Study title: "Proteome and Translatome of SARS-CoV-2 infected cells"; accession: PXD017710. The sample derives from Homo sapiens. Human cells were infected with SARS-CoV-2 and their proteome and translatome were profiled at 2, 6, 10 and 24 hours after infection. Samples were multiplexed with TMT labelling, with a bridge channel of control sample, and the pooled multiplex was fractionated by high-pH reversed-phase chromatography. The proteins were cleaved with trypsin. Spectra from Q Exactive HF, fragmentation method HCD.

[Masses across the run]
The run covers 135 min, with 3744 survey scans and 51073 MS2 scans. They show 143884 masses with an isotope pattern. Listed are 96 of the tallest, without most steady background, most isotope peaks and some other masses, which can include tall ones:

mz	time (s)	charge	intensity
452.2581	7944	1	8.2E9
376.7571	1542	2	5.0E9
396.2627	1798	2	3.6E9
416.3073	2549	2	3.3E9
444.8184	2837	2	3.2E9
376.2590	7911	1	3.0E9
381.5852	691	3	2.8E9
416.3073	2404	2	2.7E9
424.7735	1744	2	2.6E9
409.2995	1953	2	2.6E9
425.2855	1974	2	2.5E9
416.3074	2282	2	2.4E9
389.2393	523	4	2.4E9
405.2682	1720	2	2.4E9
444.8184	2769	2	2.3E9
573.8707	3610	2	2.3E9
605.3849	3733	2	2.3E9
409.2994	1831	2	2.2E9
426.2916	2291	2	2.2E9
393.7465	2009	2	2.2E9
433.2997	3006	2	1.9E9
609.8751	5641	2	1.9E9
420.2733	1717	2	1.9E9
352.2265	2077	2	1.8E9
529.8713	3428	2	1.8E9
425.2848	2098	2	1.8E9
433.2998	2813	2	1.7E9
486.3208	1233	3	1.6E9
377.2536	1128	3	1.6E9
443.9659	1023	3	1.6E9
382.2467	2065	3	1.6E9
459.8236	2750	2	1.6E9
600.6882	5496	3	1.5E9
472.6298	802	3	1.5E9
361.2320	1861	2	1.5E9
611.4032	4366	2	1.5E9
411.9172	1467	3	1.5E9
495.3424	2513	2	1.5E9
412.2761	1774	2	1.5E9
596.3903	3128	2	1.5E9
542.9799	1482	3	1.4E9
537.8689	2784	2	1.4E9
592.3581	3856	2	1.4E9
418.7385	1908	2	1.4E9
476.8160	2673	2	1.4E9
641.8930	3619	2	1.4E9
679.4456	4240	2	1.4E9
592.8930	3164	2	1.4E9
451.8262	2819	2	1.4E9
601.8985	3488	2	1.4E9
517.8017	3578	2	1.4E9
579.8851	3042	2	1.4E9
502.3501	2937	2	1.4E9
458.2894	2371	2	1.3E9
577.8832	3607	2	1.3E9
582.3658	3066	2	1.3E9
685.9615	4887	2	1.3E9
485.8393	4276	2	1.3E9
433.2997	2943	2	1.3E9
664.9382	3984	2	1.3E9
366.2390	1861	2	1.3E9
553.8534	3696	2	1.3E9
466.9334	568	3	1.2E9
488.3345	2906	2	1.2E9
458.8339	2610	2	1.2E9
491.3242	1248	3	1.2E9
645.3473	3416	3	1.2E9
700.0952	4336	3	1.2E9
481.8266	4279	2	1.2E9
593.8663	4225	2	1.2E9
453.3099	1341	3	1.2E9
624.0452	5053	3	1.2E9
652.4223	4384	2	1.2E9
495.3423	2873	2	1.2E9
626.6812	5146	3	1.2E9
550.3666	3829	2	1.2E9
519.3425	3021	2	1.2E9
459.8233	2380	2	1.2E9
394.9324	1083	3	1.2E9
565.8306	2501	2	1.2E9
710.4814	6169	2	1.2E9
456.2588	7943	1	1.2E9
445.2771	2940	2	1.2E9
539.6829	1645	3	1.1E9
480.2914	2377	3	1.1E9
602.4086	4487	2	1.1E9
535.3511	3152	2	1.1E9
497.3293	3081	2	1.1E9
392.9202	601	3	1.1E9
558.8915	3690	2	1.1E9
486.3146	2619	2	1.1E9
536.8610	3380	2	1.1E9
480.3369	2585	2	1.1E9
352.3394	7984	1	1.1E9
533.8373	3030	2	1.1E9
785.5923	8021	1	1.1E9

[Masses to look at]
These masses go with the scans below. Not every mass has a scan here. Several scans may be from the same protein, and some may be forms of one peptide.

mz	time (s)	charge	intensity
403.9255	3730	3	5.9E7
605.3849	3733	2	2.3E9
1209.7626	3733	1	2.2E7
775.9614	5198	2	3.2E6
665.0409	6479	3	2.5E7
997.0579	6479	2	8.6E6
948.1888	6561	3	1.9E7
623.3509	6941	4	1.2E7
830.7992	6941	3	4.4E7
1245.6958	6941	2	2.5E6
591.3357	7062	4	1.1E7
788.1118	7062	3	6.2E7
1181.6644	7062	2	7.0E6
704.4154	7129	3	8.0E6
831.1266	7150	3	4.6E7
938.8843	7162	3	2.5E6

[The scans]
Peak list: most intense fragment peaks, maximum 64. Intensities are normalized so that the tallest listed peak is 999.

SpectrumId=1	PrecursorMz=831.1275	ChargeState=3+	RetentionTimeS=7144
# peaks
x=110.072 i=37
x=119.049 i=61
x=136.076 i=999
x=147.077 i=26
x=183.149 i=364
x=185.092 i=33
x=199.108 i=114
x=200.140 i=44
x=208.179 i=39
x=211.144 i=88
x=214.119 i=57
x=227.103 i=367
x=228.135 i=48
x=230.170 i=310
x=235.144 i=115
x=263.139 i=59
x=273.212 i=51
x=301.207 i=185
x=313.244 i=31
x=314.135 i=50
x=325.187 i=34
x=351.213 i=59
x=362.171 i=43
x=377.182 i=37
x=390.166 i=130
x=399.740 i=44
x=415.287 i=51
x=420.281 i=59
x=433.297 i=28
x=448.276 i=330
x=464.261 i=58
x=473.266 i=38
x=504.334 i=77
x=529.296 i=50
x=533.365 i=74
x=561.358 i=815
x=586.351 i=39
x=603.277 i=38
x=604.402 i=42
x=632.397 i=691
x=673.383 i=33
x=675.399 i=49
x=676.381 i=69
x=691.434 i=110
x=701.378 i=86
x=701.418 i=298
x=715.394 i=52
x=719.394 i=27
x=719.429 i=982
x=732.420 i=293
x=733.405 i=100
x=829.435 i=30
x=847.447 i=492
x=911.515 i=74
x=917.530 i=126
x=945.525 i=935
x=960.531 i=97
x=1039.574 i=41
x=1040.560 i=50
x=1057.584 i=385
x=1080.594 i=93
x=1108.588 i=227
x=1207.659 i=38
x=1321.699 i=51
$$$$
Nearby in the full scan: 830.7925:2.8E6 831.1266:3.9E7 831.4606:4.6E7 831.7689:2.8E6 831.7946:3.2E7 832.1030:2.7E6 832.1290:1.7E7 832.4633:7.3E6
Peak assignments: [(136.076, "imm Y"), (147.077, "y1+"), (183.149, "LP-CO internal"), (185.092, "SP internal"), (199.108, "PE-CO internal"), (200.140, "NL-CO internal"), (211.144, "LP internal"), (214.119, "VN internal"), (227.103, "PE internal"), (228.135, "NL internal"), (230.170, "cleaved tag"), (235.144, "YV-CO internal"), (263.139, "YV internal"), (273.212, "a1+"), (301.207, "b1+"), (314.135, "SPE internal"), (325.187, "NLP internal"), (377.182, "YVN internal"), (390.166, "PEY internal"), (415.287, "GK[TMT6plex] internal"), (420.281, "a2+"), (448.276, "b2+"), (504.334, "y2+"), (529.296, "y8++"), (533.365, "a3+"), (561.358, "b3+"), (586.351, "GNGK[TMT6plex] internal"), (603.277, "PEYVN internal"), (604.402, "a4+"), (632.397, "b4+"), (675.399, "y4+"), (691.434, "a5+"), (701.418, "b5-H2O+"), (715.394, "y5-NH3+"), (719.429, "b5+"), (732.420, "y5+"), (829.435, "y13-H2O++"), (847.447, "y6+"), (917.530, "a7+"), (945.525, "b7+"), (960.531, "y7+"), (1040.560, "y8-NH3+"), (1057.584, "y8+"), (1080.594, "a8+"), (1108.588, "b8+"), (1207.659, "b9+"), (1321.699, "b10+")]
Possible peptides:
  [TMT6plex]-AFLASPEYVNLPIN[Deamidated]GNGK[TMT6plex]Q (confidence 80%)
  [TMT6plex]-AFLASPEYVNLPINGN[Deamidated]GK[TMT6plex]Q (confidence 15%)
The site of the modification is ambiguous.

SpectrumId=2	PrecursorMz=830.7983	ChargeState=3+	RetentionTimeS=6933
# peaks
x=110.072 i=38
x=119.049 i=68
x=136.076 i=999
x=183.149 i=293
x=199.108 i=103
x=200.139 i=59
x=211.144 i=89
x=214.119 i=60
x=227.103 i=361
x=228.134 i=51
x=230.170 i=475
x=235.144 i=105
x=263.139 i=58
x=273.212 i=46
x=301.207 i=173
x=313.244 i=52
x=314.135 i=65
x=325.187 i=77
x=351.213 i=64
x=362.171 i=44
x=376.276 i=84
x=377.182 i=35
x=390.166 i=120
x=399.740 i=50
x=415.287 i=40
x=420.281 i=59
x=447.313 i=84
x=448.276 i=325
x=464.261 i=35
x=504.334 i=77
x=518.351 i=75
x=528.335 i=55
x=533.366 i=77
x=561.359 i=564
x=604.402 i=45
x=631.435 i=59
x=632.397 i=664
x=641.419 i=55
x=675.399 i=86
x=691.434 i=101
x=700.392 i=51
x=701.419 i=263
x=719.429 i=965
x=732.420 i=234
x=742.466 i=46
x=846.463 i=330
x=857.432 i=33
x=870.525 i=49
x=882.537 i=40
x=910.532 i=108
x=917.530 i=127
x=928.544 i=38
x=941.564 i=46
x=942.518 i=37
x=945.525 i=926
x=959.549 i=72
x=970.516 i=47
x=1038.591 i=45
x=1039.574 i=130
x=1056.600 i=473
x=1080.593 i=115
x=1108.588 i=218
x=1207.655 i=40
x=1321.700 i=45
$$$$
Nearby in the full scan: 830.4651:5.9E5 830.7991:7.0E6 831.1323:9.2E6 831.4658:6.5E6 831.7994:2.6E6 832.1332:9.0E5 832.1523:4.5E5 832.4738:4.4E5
Peak assignments: [(136.076, "imm Y"), (183.149, "LP-CO internal"), (199.108, "PE-CO internal"), (200.139, "NL-CO internal"), (211.144, "LP internal"), (214.119, "VN internal"), (227.103, "PE internal"), (228.134, "NL internal"), (230.170, "cleaved tag"), (235.144, "YV-CO internal"), (263.139, "YV internal"), (273.212, "a1+"), (301.207, "b1+"), (314.135, "SPE internal"), (325.187, "NLP internal"), (377.182, "YVN internal"), (390.166, "PEY internal"), (415.287, "GK[TMT6plex] internal"), (420.281, "a2+"), (448.276, "b2+"), (504.334, "y2+"), (533.366, "a3+"), (561.359, "b3+"), (604.402, "a4+"), (632.397, "b4+"), (675.399, "y4+"), (691.434, "a5+"), (701.419, "b5-H2O+"), (719.429, "b5+"), (732.420, "y5+"), (846.463, "y6+"), (917.530, "a7+"), (942.518, "y7-NH3+"), (945.525, "b7+"), (959.549, "y7+"), (1039.574, "y8-NH3+"), (1056.600, "y8+"), (1080.593, "a8+"), (1108.588, "b8+"), (1207.655, "b9+"), (1321.700, "b10+")]
Possible peptides:
  [TMT6plex]-AFLASPEYVNLPINGNGK[TMT6plex]Q (confidence 98%)

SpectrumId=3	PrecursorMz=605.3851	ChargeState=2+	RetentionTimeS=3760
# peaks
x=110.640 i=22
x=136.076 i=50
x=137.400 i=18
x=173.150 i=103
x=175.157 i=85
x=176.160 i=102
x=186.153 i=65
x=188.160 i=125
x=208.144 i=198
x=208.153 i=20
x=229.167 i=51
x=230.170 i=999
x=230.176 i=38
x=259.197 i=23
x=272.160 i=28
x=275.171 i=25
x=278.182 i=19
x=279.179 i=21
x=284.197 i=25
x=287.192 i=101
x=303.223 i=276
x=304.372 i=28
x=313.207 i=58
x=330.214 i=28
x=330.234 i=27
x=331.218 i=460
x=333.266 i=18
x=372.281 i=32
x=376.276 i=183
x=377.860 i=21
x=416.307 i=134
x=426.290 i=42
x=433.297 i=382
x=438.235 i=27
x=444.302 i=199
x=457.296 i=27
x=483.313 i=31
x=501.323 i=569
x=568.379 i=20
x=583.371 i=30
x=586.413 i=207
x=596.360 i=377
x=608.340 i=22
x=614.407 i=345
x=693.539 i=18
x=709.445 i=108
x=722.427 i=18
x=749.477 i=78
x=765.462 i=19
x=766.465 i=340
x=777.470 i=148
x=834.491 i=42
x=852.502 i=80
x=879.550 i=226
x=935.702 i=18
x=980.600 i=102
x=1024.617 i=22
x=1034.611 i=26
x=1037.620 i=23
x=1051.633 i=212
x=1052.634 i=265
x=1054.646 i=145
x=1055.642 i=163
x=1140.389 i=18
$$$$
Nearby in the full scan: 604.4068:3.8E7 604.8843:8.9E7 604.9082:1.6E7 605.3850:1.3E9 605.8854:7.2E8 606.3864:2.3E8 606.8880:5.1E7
Peak assignments: [(136.076, "imm Y"), (230.170, "cleaved tag"), (284.197, "LGL internal"), (303.223, "a1+"), (331.218, "b1+"), (376.276, "y1+"), (416.307, "a2+"), (426.290, "b2-H2O+"), (433.297, "y2+"), (444.302, "b2+"), (483.313, "b3-H2O+"), (501.323, "b3+"), (586.413, "a4+"), (596.360, "y3+"), (614.407, "b4+"), (709.445, "y4+"), (749.477, "a5+"), (766.465, "y5+"), (777.470, "b5+"), (834.491, "b6+"), (879.550, "y6+")]
Possible peptides:
  [TMT6plex]-TLGLYGK[TMT6plex] (confidence 85%)
  [TMT6plex]-TLGIYGK[TMT6plex] (confidence 10%)
These differ only by I and L, which have the same mass.

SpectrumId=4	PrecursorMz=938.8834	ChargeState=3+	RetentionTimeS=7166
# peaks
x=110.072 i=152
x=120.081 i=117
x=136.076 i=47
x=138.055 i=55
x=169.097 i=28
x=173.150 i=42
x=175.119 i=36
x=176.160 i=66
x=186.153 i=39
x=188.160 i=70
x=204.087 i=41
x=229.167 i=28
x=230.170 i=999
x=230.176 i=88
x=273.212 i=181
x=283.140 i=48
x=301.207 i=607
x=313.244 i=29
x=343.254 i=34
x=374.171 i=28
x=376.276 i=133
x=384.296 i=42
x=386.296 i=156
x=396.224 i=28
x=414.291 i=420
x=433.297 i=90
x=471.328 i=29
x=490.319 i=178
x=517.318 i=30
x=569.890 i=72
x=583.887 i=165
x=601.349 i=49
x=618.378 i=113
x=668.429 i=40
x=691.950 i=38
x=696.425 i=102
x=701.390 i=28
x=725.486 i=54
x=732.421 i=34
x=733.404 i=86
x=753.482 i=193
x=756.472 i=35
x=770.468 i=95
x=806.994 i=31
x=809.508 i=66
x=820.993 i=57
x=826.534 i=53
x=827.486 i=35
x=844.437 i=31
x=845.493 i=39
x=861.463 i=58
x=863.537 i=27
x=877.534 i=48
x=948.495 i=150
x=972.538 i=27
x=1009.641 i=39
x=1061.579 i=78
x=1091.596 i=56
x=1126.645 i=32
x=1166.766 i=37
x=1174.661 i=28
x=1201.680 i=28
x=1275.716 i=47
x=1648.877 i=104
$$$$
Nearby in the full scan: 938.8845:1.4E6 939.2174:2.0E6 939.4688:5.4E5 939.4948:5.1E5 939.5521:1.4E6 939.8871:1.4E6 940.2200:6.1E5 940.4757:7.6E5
Peak assignments: [(120.081, "imm F"), (230.170, "cleaved tag"), (273.212, "a1+"), (283.140, "PGQ internal"), (301.207, "b1+"), (374.171, "PFE internal"), (376.276, "y1+"), (386.296, "a2+"), (396.224, "LPGQ internal"), (414.291, "b2+"), (433.297, "y2+"), (490.319, "y3+"), (583.887, "b7++"), (601.349, "y4-NH3+"), (618.378, "y4+"), (668.429, "a5+"), (696.425, "b5+"), (701.390, "PFETLL internal"), (733.404, "y5+"), (753.482, "PGQLK[TMT6plex] internal"), (770.468, "b10++"), (809.508, "b6+"), (820.993, "b11++"), (844.437, "y6-NH3+"), (861.463, "y6+"), (877.534, "b12++"), (948.495, "y7+"), (1061.579, "y8+"), (1166.766, "b7+"), (1174.661, "y9+"), (1275.716, "y10+"), (1648.877, "y13+")]
Possible peptides:
  [TMT6plex]-ALPGQLK[TMT6plex]PFETLLSQN[Deamidated]QGGK[TMT6plex] (confidence 95%)

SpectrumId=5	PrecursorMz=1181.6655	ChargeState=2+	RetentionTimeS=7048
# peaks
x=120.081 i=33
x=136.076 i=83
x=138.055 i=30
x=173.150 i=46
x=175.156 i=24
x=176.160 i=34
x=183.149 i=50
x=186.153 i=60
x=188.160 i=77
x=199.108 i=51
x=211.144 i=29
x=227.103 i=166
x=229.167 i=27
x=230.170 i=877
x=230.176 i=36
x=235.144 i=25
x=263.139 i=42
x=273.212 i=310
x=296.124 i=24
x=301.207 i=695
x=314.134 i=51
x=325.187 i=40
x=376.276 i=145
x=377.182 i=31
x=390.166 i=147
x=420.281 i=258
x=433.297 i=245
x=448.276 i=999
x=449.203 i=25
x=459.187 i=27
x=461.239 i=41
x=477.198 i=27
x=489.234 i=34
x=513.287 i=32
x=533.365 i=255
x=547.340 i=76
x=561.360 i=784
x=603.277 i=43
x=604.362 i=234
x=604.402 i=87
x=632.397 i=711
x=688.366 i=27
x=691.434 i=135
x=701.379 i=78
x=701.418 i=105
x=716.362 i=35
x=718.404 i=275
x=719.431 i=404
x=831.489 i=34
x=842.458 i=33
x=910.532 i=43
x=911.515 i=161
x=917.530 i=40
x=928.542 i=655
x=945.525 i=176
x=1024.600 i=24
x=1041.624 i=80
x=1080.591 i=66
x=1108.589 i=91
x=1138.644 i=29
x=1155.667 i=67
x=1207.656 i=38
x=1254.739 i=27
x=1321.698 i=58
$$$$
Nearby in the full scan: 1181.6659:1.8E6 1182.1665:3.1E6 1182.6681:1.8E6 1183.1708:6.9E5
Relative to scan 2, this peptide measures about 128.06 Da lighter. Shared peaks include scan 2's b2+, b3+, b4+, b5+, b7+, b8+, b9+ and b10+. Shifted by that mass: scan 2's y2+ to 376.276 (y1+ here), y4+ to 547.340 (y3+ here), y5+ to 604.362 (y4+ here), y6+ to 718.404 (y5+ here), y7+ to 831.489 (y6+ here).
Peak assignments: [(120.081, "imm F"), (136.076, "imm Y"), (183.149, "LP-CO internal"), (199.108, "PE-CO internal"), (211.144, "LP internal"), (227.103, "PE internal"), (230.170, "cleaved tag"), (235.144, "YV-CO internal"), (263.139, "YV internal"), (273.212, "a1+"), (296.124, "SPE-H2O internal"), (301.207, "b1+"), (314.134, "SPE internal"), (325.187, "NLP internal"), (376.276, "y1+"), (377.182, "YVN internal"), (390.166, "PEY internal"), (420.281, "a2+"), (433.297, "y2+"), (448.276, "b2+"), (477.198, "SPEY internal"), (489.234, "PEYV internal"), (533.365, "a3+"), (547.340, "y3+"), (561.360, "b3+"), (603.277, "PEYVN internal"), (604.362, "y4+"), (604.402, "a4+"), (632.397, "b4+"), (691.434, "a5+"), (701.379, "y5-NH3+"), (701.418, "b5-H2O+"), (716.362, "PEYVNL internal"), (718.404, "y5+"), (719.431, "b5+"), (831.489, "y6+"), (911.515, "y7-NH3+"), (917.530, "a7+"), (928.542, "y7+"), (945.525, "b7+"), (1024.600, "y8-NH3+"), (1041.624, "y8+"), (1080.591, "a8+"), (1108.589, "b8+"), (1138.644, "y9-NH3+"), (1155.667, "y9+"), (1207.656, "b9+"), (1254.739, "y10+"), (1321.698, "b10+")]
Possible peptides:
  [TMT6plex]-AFLASPEYVNLPINGNGK[TMT6plex] (confidence 99%)

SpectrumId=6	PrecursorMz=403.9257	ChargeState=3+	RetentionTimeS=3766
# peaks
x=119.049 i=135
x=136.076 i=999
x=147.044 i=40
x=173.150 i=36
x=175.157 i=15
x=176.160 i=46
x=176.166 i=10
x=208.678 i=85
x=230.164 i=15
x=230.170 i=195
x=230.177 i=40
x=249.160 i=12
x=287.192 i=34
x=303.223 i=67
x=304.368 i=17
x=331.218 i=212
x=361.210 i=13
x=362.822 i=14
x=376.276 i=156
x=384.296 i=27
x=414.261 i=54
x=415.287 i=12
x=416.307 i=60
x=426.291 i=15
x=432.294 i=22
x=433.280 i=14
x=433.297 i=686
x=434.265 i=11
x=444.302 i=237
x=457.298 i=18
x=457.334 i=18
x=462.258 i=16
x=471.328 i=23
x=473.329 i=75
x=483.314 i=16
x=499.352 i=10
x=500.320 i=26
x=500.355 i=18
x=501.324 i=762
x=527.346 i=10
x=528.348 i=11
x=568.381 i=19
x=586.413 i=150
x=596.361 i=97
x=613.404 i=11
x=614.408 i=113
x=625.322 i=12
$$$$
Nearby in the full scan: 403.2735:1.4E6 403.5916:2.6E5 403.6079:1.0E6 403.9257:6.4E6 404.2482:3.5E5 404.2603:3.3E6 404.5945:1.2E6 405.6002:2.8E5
Same neutral mass as scan 3, in a different charge state and at about the same time. Recurring here: scan 3's b1+, b2+, b3+, b4+, y1+, y2+ and y3+.
Peak assignments: [(136.076, "imm Y"), (230.170, "cleaved tag"), (303.223, "a1+"), (331.218, "b1+"), (376.276, "y1+"), (415.287, "y2-H2O+"), (416.307, "a2+"), (426.291, "b2-H2O+"), (433.297, "y2+"), (444.302, "b2+"), (473.329, "a3+"), (483.314, "b3-H2O+"), (501.324, "b3+"), (586.413, "a4+"), (596.361, "y3+"), (614.408, "b4+")]
Possible peptides:
  [TMT6plex]-TLGLYGK[TMT6plex] (confidence 85%)
  [TMT6plex]-TLGIYGK[TMT6plex] (confidence 10%)
These differ only by I and L, which have the same mass.

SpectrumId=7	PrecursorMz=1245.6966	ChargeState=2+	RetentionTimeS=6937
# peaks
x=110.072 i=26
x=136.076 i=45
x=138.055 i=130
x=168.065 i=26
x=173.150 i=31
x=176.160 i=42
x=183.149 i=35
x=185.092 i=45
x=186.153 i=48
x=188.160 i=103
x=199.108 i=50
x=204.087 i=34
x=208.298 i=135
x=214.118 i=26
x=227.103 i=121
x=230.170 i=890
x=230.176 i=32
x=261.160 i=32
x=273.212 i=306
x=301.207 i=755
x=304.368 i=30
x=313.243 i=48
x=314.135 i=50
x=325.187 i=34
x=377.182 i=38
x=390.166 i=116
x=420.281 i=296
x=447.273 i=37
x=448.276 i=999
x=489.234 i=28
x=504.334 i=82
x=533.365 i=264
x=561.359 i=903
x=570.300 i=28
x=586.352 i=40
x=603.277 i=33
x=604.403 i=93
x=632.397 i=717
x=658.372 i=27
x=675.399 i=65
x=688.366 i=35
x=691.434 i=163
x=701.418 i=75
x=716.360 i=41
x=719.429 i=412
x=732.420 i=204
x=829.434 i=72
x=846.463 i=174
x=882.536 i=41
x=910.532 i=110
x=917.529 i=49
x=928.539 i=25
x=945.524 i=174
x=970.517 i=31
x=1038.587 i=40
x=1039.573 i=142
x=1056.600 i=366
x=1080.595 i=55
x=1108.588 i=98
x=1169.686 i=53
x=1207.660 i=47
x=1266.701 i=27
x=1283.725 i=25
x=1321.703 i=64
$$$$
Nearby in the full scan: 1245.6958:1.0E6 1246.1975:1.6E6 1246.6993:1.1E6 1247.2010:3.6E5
Same neutral mass as scan 2, at another charge and at about the same time. Recurring here: that scan's b8+, b9+, b10+, y2+, y4+, y5+, y6+ and y8+.
Peak assignments: [(136.076, "imm Y"), (185.092, "SP internal"), (199.108, "PE-CO internal"), (214.118, "VN internal"), (227.103, "PE internal"), (230.170, "cleaved tag"), (261.160, "FL internal"), (273.212, "a1+"), (301.207, "b1+"), (314.135, "SPE internal"), (325.187, "NLP internal"), (377.182, "YVN internal"), (390.166, "PEY internal"), (420.281, "a2+"), (448.276, "b2+"), (489.234, "PEYV internal"), (504.334, "y2+"), (533.365, "a3+"), (561.359, "b3+"), (586.352, "GNGK[TMT6plex] internal"), (603.277, "PEYVN internal"), (604.403, "a4+"), (632.397, "b4+"), (658.372, "y4-NH3+"), (675.399, "y4+"), (691.434, "a5+"), (701.418, "b5-H2O+"), (716.360, "PEYVNL internal"), (719.429, "b5+"), (732.420, "y5+"), (829.434, "y6-NH3+"), (846.463, "y6+"), (917.529, "a7+"), (945.524, "b7+"), (1039.573, "y8-NH3+"), (1056.600, "y8+"), (1080.595, "a8+"), (1108.588, "b8+"), (1169.686, "y9+"), (1207.660, "b9+"), (1266.701, "y10-NH3+"), (1283.725, "y10+"), (1321.703, "b10+")]
Possible peptides:
  [TMT6plex]-AFLASPEYVNLPINGNGK[TMT6plex]Q (confidence 95%)

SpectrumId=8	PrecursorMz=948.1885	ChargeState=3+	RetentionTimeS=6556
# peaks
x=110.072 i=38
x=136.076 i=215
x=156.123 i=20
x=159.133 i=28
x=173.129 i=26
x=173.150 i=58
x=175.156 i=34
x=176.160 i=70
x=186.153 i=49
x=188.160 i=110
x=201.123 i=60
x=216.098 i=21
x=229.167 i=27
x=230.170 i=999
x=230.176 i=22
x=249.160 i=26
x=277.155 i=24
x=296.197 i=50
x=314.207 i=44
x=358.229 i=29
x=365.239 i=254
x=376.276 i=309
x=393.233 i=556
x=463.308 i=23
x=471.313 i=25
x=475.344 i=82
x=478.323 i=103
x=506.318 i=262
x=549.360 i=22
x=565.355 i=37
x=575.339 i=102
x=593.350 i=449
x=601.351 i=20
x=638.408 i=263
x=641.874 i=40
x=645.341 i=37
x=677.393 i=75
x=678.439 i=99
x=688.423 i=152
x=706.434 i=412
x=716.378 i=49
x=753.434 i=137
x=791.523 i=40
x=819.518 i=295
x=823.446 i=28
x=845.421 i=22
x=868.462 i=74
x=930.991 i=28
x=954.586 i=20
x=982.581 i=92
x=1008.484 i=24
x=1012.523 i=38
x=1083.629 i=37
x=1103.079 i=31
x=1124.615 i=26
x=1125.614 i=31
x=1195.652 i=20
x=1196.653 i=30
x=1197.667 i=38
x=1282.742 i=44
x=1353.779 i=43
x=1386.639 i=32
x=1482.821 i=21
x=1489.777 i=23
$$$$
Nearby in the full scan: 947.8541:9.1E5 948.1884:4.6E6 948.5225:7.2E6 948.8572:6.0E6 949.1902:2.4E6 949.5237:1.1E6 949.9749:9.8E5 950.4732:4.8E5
Peak assignments: [(136.076, "imm Y"), (173.129, "IS-CO internal"), (201.123, "IS internal"), (216.098, "TN internal"), (230.170, "cleaved tag"), (249.160, "IY-CO internal"), (277.155, "IY internal"), (296.197, "ISL-H2O internal"), (314.207, "ISL internal"), (365.239, "a1+"), (376.276, "y1+"), (393.233, "b1+"), (475.344, "y2+"), (478.323, "a2+"), (506.318, "b2+"), (565.355, "a3+"), (575.339, "b3-H2O+"), (593.350, "b3+"), (601.351, "AGK[TMT6plex]D internal"), (638.408, "y3+"), (641.874, "y7++"), (645.341, "GK[TMT6plex]DD internal"), (677.393, "y8++"), (678.439, "a4+"), (688.423, "b4-H2O+"), (706.434, "b4+"), (753.434, "y4+"), (791.523, "a5+"), (819.518, "b5+"), (823.446, "y10++"), (868.462, "y5+"), (930.991, "y12++"), (954.586, "a6+"), (982.581, "b6+"), (1012.523, "y13++"), (1083.629, "b7+"), (1103.079, "b15++"), (1125.614, "y15++"), (1197.667, "b8+"), (1282.742, "y7+"), (1353.779, "y8+"), (1482.821, "y9+"), (1489.777, "b10+")]
Possible peptides:
  [TMT6plex]-YISLIYTNYEAGK[TMT6plex]DDYVK[TMT6plex] (confidence 99%)

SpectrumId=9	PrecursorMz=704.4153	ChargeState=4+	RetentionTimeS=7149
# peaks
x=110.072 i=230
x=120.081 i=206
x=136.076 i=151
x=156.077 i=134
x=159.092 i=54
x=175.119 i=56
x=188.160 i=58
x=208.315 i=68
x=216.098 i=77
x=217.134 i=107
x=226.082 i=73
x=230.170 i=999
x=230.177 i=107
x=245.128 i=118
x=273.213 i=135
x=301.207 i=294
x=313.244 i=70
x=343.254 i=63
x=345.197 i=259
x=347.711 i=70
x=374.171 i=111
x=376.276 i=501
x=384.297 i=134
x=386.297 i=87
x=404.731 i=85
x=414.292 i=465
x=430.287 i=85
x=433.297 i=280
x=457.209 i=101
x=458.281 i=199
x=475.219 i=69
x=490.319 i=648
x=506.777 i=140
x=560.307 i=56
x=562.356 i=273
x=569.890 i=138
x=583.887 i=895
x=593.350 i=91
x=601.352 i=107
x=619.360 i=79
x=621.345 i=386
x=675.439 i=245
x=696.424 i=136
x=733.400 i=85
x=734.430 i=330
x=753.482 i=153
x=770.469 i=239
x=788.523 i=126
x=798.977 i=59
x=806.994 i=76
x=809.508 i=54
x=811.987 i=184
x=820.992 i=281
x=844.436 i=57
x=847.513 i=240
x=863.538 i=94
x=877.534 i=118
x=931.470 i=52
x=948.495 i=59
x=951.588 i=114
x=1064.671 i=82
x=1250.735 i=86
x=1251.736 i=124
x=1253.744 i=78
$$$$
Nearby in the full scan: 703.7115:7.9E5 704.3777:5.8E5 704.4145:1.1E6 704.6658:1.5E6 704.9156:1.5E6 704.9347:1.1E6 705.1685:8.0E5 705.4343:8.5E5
Same neutral mass as scan 4, at another charge and at about the same time. A modification may sit on another residue here, which would move the fragments between the two sites. Recurring here: scan 4's b10++, b11++, b12++, y1+, y2+, y3+, y5+ and y7+.
Peak assignments: [(120.081, "imm F"), (216.098, "SQ internal"), (217.134, "PF-CO internal"), (230.170, "cleaved tag"), (245.128, "PF internal"), (273.213, "a1+"), (301.207, "b1+"), (374.171, "PFE internal"), (376.276, "y1+"), (386.297, "a2+"), (414.292, "b2+"), (433.297, "y2+"), (475.219, "PFET internal"), (490.319, "y3+"), (583.887, "b7++"), (601.352, "y4-H2O+"), (619.360, "y4+"), (696.424, "b5+"), (733.400, "y5+"), (753.482, "PGQLK[TMT6plex] internal"), (770.469, "b10++"), (809.508, "b6+"), (811.987, "b11-H2O++"), (820.992, "b11++"), (844.436, "y6-NH3+"), (877.534, "b12++"), (931.470, "y7-NH3+"), (948.495, "y7+")]
Possible peptides:
  [TMT6plex]-ALPGQLK[TMT6plex]PFETLLSQNQ[Deamidated]GGK[TMT6plex] (confidence 85%)
  [TMT6plex]-ALPGQLK[TMT6plex]PFETLLSQN[Deamidated]QGGK[TMT6plex] (confidence 15%)
The site of the modification is ambiguous.

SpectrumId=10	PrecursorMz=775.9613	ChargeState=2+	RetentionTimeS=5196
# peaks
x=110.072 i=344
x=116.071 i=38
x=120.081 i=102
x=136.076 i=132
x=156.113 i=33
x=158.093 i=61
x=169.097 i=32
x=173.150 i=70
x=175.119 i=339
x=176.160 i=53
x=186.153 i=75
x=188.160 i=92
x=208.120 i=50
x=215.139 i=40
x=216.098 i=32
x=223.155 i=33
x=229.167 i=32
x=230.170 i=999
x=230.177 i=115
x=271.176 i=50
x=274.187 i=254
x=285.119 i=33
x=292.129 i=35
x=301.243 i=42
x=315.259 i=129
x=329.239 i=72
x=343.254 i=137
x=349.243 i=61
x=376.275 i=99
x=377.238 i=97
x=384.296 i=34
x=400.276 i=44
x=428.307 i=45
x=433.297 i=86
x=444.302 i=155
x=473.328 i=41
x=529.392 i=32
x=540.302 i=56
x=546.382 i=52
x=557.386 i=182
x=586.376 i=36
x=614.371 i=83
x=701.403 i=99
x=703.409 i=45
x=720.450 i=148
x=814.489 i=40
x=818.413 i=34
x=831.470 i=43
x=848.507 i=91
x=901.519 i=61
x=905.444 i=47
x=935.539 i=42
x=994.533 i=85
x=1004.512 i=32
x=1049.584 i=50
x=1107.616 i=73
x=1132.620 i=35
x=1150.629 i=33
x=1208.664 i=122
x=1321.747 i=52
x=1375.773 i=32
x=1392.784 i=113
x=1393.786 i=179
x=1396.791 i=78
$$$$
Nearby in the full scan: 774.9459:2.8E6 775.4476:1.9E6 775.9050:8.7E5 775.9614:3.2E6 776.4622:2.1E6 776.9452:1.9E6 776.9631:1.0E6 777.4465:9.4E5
Peak assignments: [(136.076, "imm Y"), (158.093, "y1-NH3+"), (175.119, "y1+"), (230.170, "cleaved tag"), (271.176, "y2-NH3+"), (315.259, "a1+"), (343.254, "b1+"), (444.302, "b2+"), (529.392, "a3+"), (557.386, "b3+"), (703.409, "y6+"), (720.450, "b4+"), (831.470, "y7+"), (848.507, "b5+"), (935.539, "b6+"), (994.533, "y8+"), (1049.584, "b7+"), (1107.616, "y9+"), (1132.620, "b8-H2O+"), (1150.629, "b8+"), (1208.664, "y10+")]
Possible peptides:
  [TMT6plex]-LTLYQSNTILR (confidence 99%)

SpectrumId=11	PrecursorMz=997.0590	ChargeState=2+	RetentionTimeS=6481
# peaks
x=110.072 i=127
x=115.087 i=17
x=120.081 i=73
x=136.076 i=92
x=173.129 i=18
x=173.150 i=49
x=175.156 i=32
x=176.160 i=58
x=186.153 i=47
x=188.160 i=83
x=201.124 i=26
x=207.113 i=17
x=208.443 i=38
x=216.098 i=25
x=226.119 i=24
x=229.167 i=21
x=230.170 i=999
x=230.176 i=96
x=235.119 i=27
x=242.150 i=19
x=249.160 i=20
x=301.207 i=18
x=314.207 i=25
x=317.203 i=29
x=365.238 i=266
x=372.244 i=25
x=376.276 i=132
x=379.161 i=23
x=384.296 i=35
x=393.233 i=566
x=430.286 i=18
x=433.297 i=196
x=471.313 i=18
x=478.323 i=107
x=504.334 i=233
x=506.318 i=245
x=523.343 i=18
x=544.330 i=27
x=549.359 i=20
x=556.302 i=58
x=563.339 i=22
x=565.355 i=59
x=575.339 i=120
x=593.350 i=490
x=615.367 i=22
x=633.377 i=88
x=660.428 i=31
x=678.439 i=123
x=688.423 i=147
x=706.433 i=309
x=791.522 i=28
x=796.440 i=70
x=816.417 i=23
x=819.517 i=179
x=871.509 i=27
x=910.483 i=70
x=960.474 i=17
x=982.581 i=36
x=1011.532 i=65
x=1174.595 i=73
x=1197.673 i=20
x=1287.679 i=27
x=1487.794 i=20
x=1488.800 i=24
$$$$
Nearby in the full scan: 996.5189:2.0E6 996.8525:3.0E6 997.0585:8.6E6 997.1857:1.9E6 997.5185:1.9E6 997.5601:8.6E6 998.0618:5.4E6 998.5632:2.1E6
Compared with scan 8, the neutral mass is about 849.44 Da lighter. Recurring here: scan 8's b1+, b2+, b3+, b4+, b5+, b6+, b8+ and y1+. Moved by the same mass: scan 8's y7+ to 433.297 (y2+ here), y8+ to 504.334 (y3+ here), y9+ to 633.377 (y4+ here).
Peak assignments: [(136.076, "imm Y"), (173.129, "IS-CO internal"), (201.124, "IS internal"), (216.098, "TN internal"), (230.170, "cleaved tag"), (314.207, "ISL internal"), (365.238, "a1+"), (376.276, "y1+"), (379.161, "YTN internal"), (393.233, "b1+"), (433.297, "y2+"), (478.323, "a2+"), (504.334, "y3+"), (506.318, "b2+"), (565.355, "a3+"), (575.339, "b3-H2O+"), (593.350, "b3+"), (615.367, "y4-H2O+"), (633.377, "y4+"), (678.439, "a4+"), (688.423, "b4-H2O+"), (706.433, "b4+"), (791.522, "a5+"), (796.440, "y5+"), (819.517, "b5+"), (910.483, "y6+"), (982.581, "b6+"), (1011.532, "y7+"), (1174.595, "y8+"), (1197.673, "b8+"), (1287.679, "y9+"), (1487.794, "y11+"), (1488.800, "y11+ isotope")]
Possible peptides:
  [TMT6plex]-YISLIYTNYEAGK[TMT6plex] (confidence 99%)

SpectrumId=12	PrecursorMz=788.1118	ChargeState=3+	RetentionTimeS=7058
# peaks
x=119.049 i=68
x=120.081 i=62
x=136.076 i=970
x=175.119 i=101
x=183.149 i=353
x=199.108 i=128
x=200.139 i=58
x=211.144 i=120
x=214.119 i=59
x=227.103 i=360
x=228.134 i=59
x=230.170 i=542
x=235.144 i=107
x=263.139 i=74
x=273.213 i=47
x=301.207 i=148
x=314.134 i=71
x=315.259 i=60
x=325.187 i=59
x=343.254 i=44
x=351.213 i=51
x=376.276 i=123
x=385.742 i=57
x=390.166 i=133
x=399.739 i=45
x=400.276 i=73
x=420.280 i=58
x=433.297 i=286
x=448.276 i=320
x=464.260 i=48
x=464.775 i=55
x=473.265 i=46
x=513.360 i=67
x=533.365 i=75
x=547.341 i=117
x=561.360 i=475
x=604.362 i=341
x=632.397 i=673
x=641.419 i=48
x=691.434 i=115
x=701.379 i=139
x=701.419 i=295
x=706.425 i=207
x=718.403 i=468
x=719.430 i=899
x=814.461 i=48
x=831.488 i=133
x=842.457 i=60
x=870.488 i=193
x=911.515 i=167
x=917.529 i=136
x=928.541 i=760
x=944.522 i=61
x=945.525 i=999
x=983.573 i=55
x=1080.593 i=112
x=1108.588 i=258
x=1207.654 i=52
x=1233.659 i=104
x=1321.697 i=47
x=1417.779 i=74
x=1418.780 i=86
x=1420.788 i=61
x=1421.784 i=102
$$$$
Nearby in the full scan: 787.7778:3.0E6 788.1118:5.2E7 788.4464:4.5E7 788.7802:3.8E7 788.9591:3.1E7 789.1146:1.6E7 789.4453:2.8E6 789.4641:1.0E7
The same neutral mass as scan 5, in a different charge state and at about the same time. Recurring here: that scan's b10+, y1+, y2+, y3+, y4+, y5+, y6+ and y7+.
Peak assignments: [(120.081, "imm F"), (136.076, "imm Y"), (183.149, "LP-CO internal"), (199.108, "PE-CO internal"), (200.139, "NL-CO internal"), (211.144, "LP internal"), (214.119, "VN internal"), (227.103, "PE internal"), (228.134, "NL internal"), (230.170, "cleaved tag"), (235.144, "YV-CO internal"), (263.139, "YV internal"), (273.213, "a1+"), (301.207, "b1+"), (314.134, "SPE internal"), (325.187, "NLP internal"), (376.276, "y1+"), (390.166, "PEY internal"), (420.280, "a2+"), (433.297, "y2+"), (448.276, "b2+"), (464.775, "y7++"), (533.365, "a3+"), (547.341, "y3+"), (561.360, "b3+"), (604.362, "y4+"), (632.397, "b4+"), (691.434, "a5+"), (701.379, "y5-NH3+"), (701.419, "b5-H2O+"), (718.403, "y5+"), (719.430, "b5+"), (814.461, "y6-NH3+"), (831.488, "y6+"), (911.515, "y7-NH3+"), (917.529, "a7+"), (928.541, "y7+"), (945.525, "b7+"), (1080.593, "a8+"), (1108.588, "b8+"), (1207.654, "b9+"), (1321.697, "b10+")]
Possible peptides:
  [TMT6plex]-AFLASPEYVNLPINGNGK[TMT6plex] (confidence 99%)

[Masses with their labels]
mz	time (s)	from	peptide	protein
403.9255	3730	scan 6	[TMT6plex]-TLGLYGK[TMT6plex]	GSTP1 (or a close relative)
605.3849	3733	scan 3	[TMT6plex]-TLGLYGK[TMT6plex]	GSTP1 (or a close relative)
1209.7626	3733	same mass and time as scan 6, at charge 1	[TMT6plex]-TLGLYGK[TMT6plex]	GSTP1 (or a close relative)
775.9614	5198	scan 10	[TMT6plex]-LTLYQSNTILR	GSTP1
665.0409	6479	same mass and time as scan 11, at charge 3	[TMT6plex]-YISLIYTNYEAGK[TMT6plex]	GSTP1
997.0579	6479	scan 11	[TMT6plex]-YISLIYTNYEAGK[TMT6plex]	GSTP1
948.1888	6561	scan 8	[TMT6plex]-YISLIYTNYEAGK[TMT6plex]DDYVK[TMT6plex]	GSTP1
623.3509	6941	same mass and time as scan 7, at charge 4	[TMT6plex]-AFLASPEYVNLPINGNGK[TMT6plex]Q	GSTP1
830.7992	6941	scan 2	[TMT6plex]-AFLASPEYVNLPINGNGK[TMT6plex]Q	GSTP1
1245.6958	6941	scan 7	[TMT6plex]-AFLASPEYVNLPINGNGK[TMT6plex]Q	GSTP1
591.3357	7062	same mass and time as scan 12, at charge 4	[TMT6plex]-AFLASPEYVNLPINGNGK[TMT6plex]	GSTP1
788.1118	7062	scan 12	[TMT6plex]-AFLASPEYVNLPINGNGK[TMT6plex]	GSTP1
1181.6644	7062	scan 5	[TMT6plex]-AFLASPEYVNLPINGNGK[TMT6plex]	GSTP1
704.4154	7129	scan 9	[TMT6plex]-ALPGQLK[TMT6plex]PFETLLSQNQ[Deamidated]GGK[TMT6plex] (site uncertain)	GSTP1
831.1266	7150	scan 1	[TMT6plex]-AFLASPEYVNLPIN[Deamidated]GNGK[TMT6plex]Q (site uncertain)	GSTP1
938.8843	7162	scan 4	[TMT6plex]-ALPGQLK[TMT6plex]PFETLLSQN[Deamidated]QGGK[TMT6plex]	GSTP1

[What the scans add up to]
- Scans 1, 2, 3, 4, 5, 6, 7, 8, 9, 10, 11 and 12: 7 peptides of Glutathione S-transferase P (GSTP1, P09211). These scans cover residues 61-71, 76-82, 104-141 and 192-210 of its 210 residues. 1 of the peptides could also come from a close relative.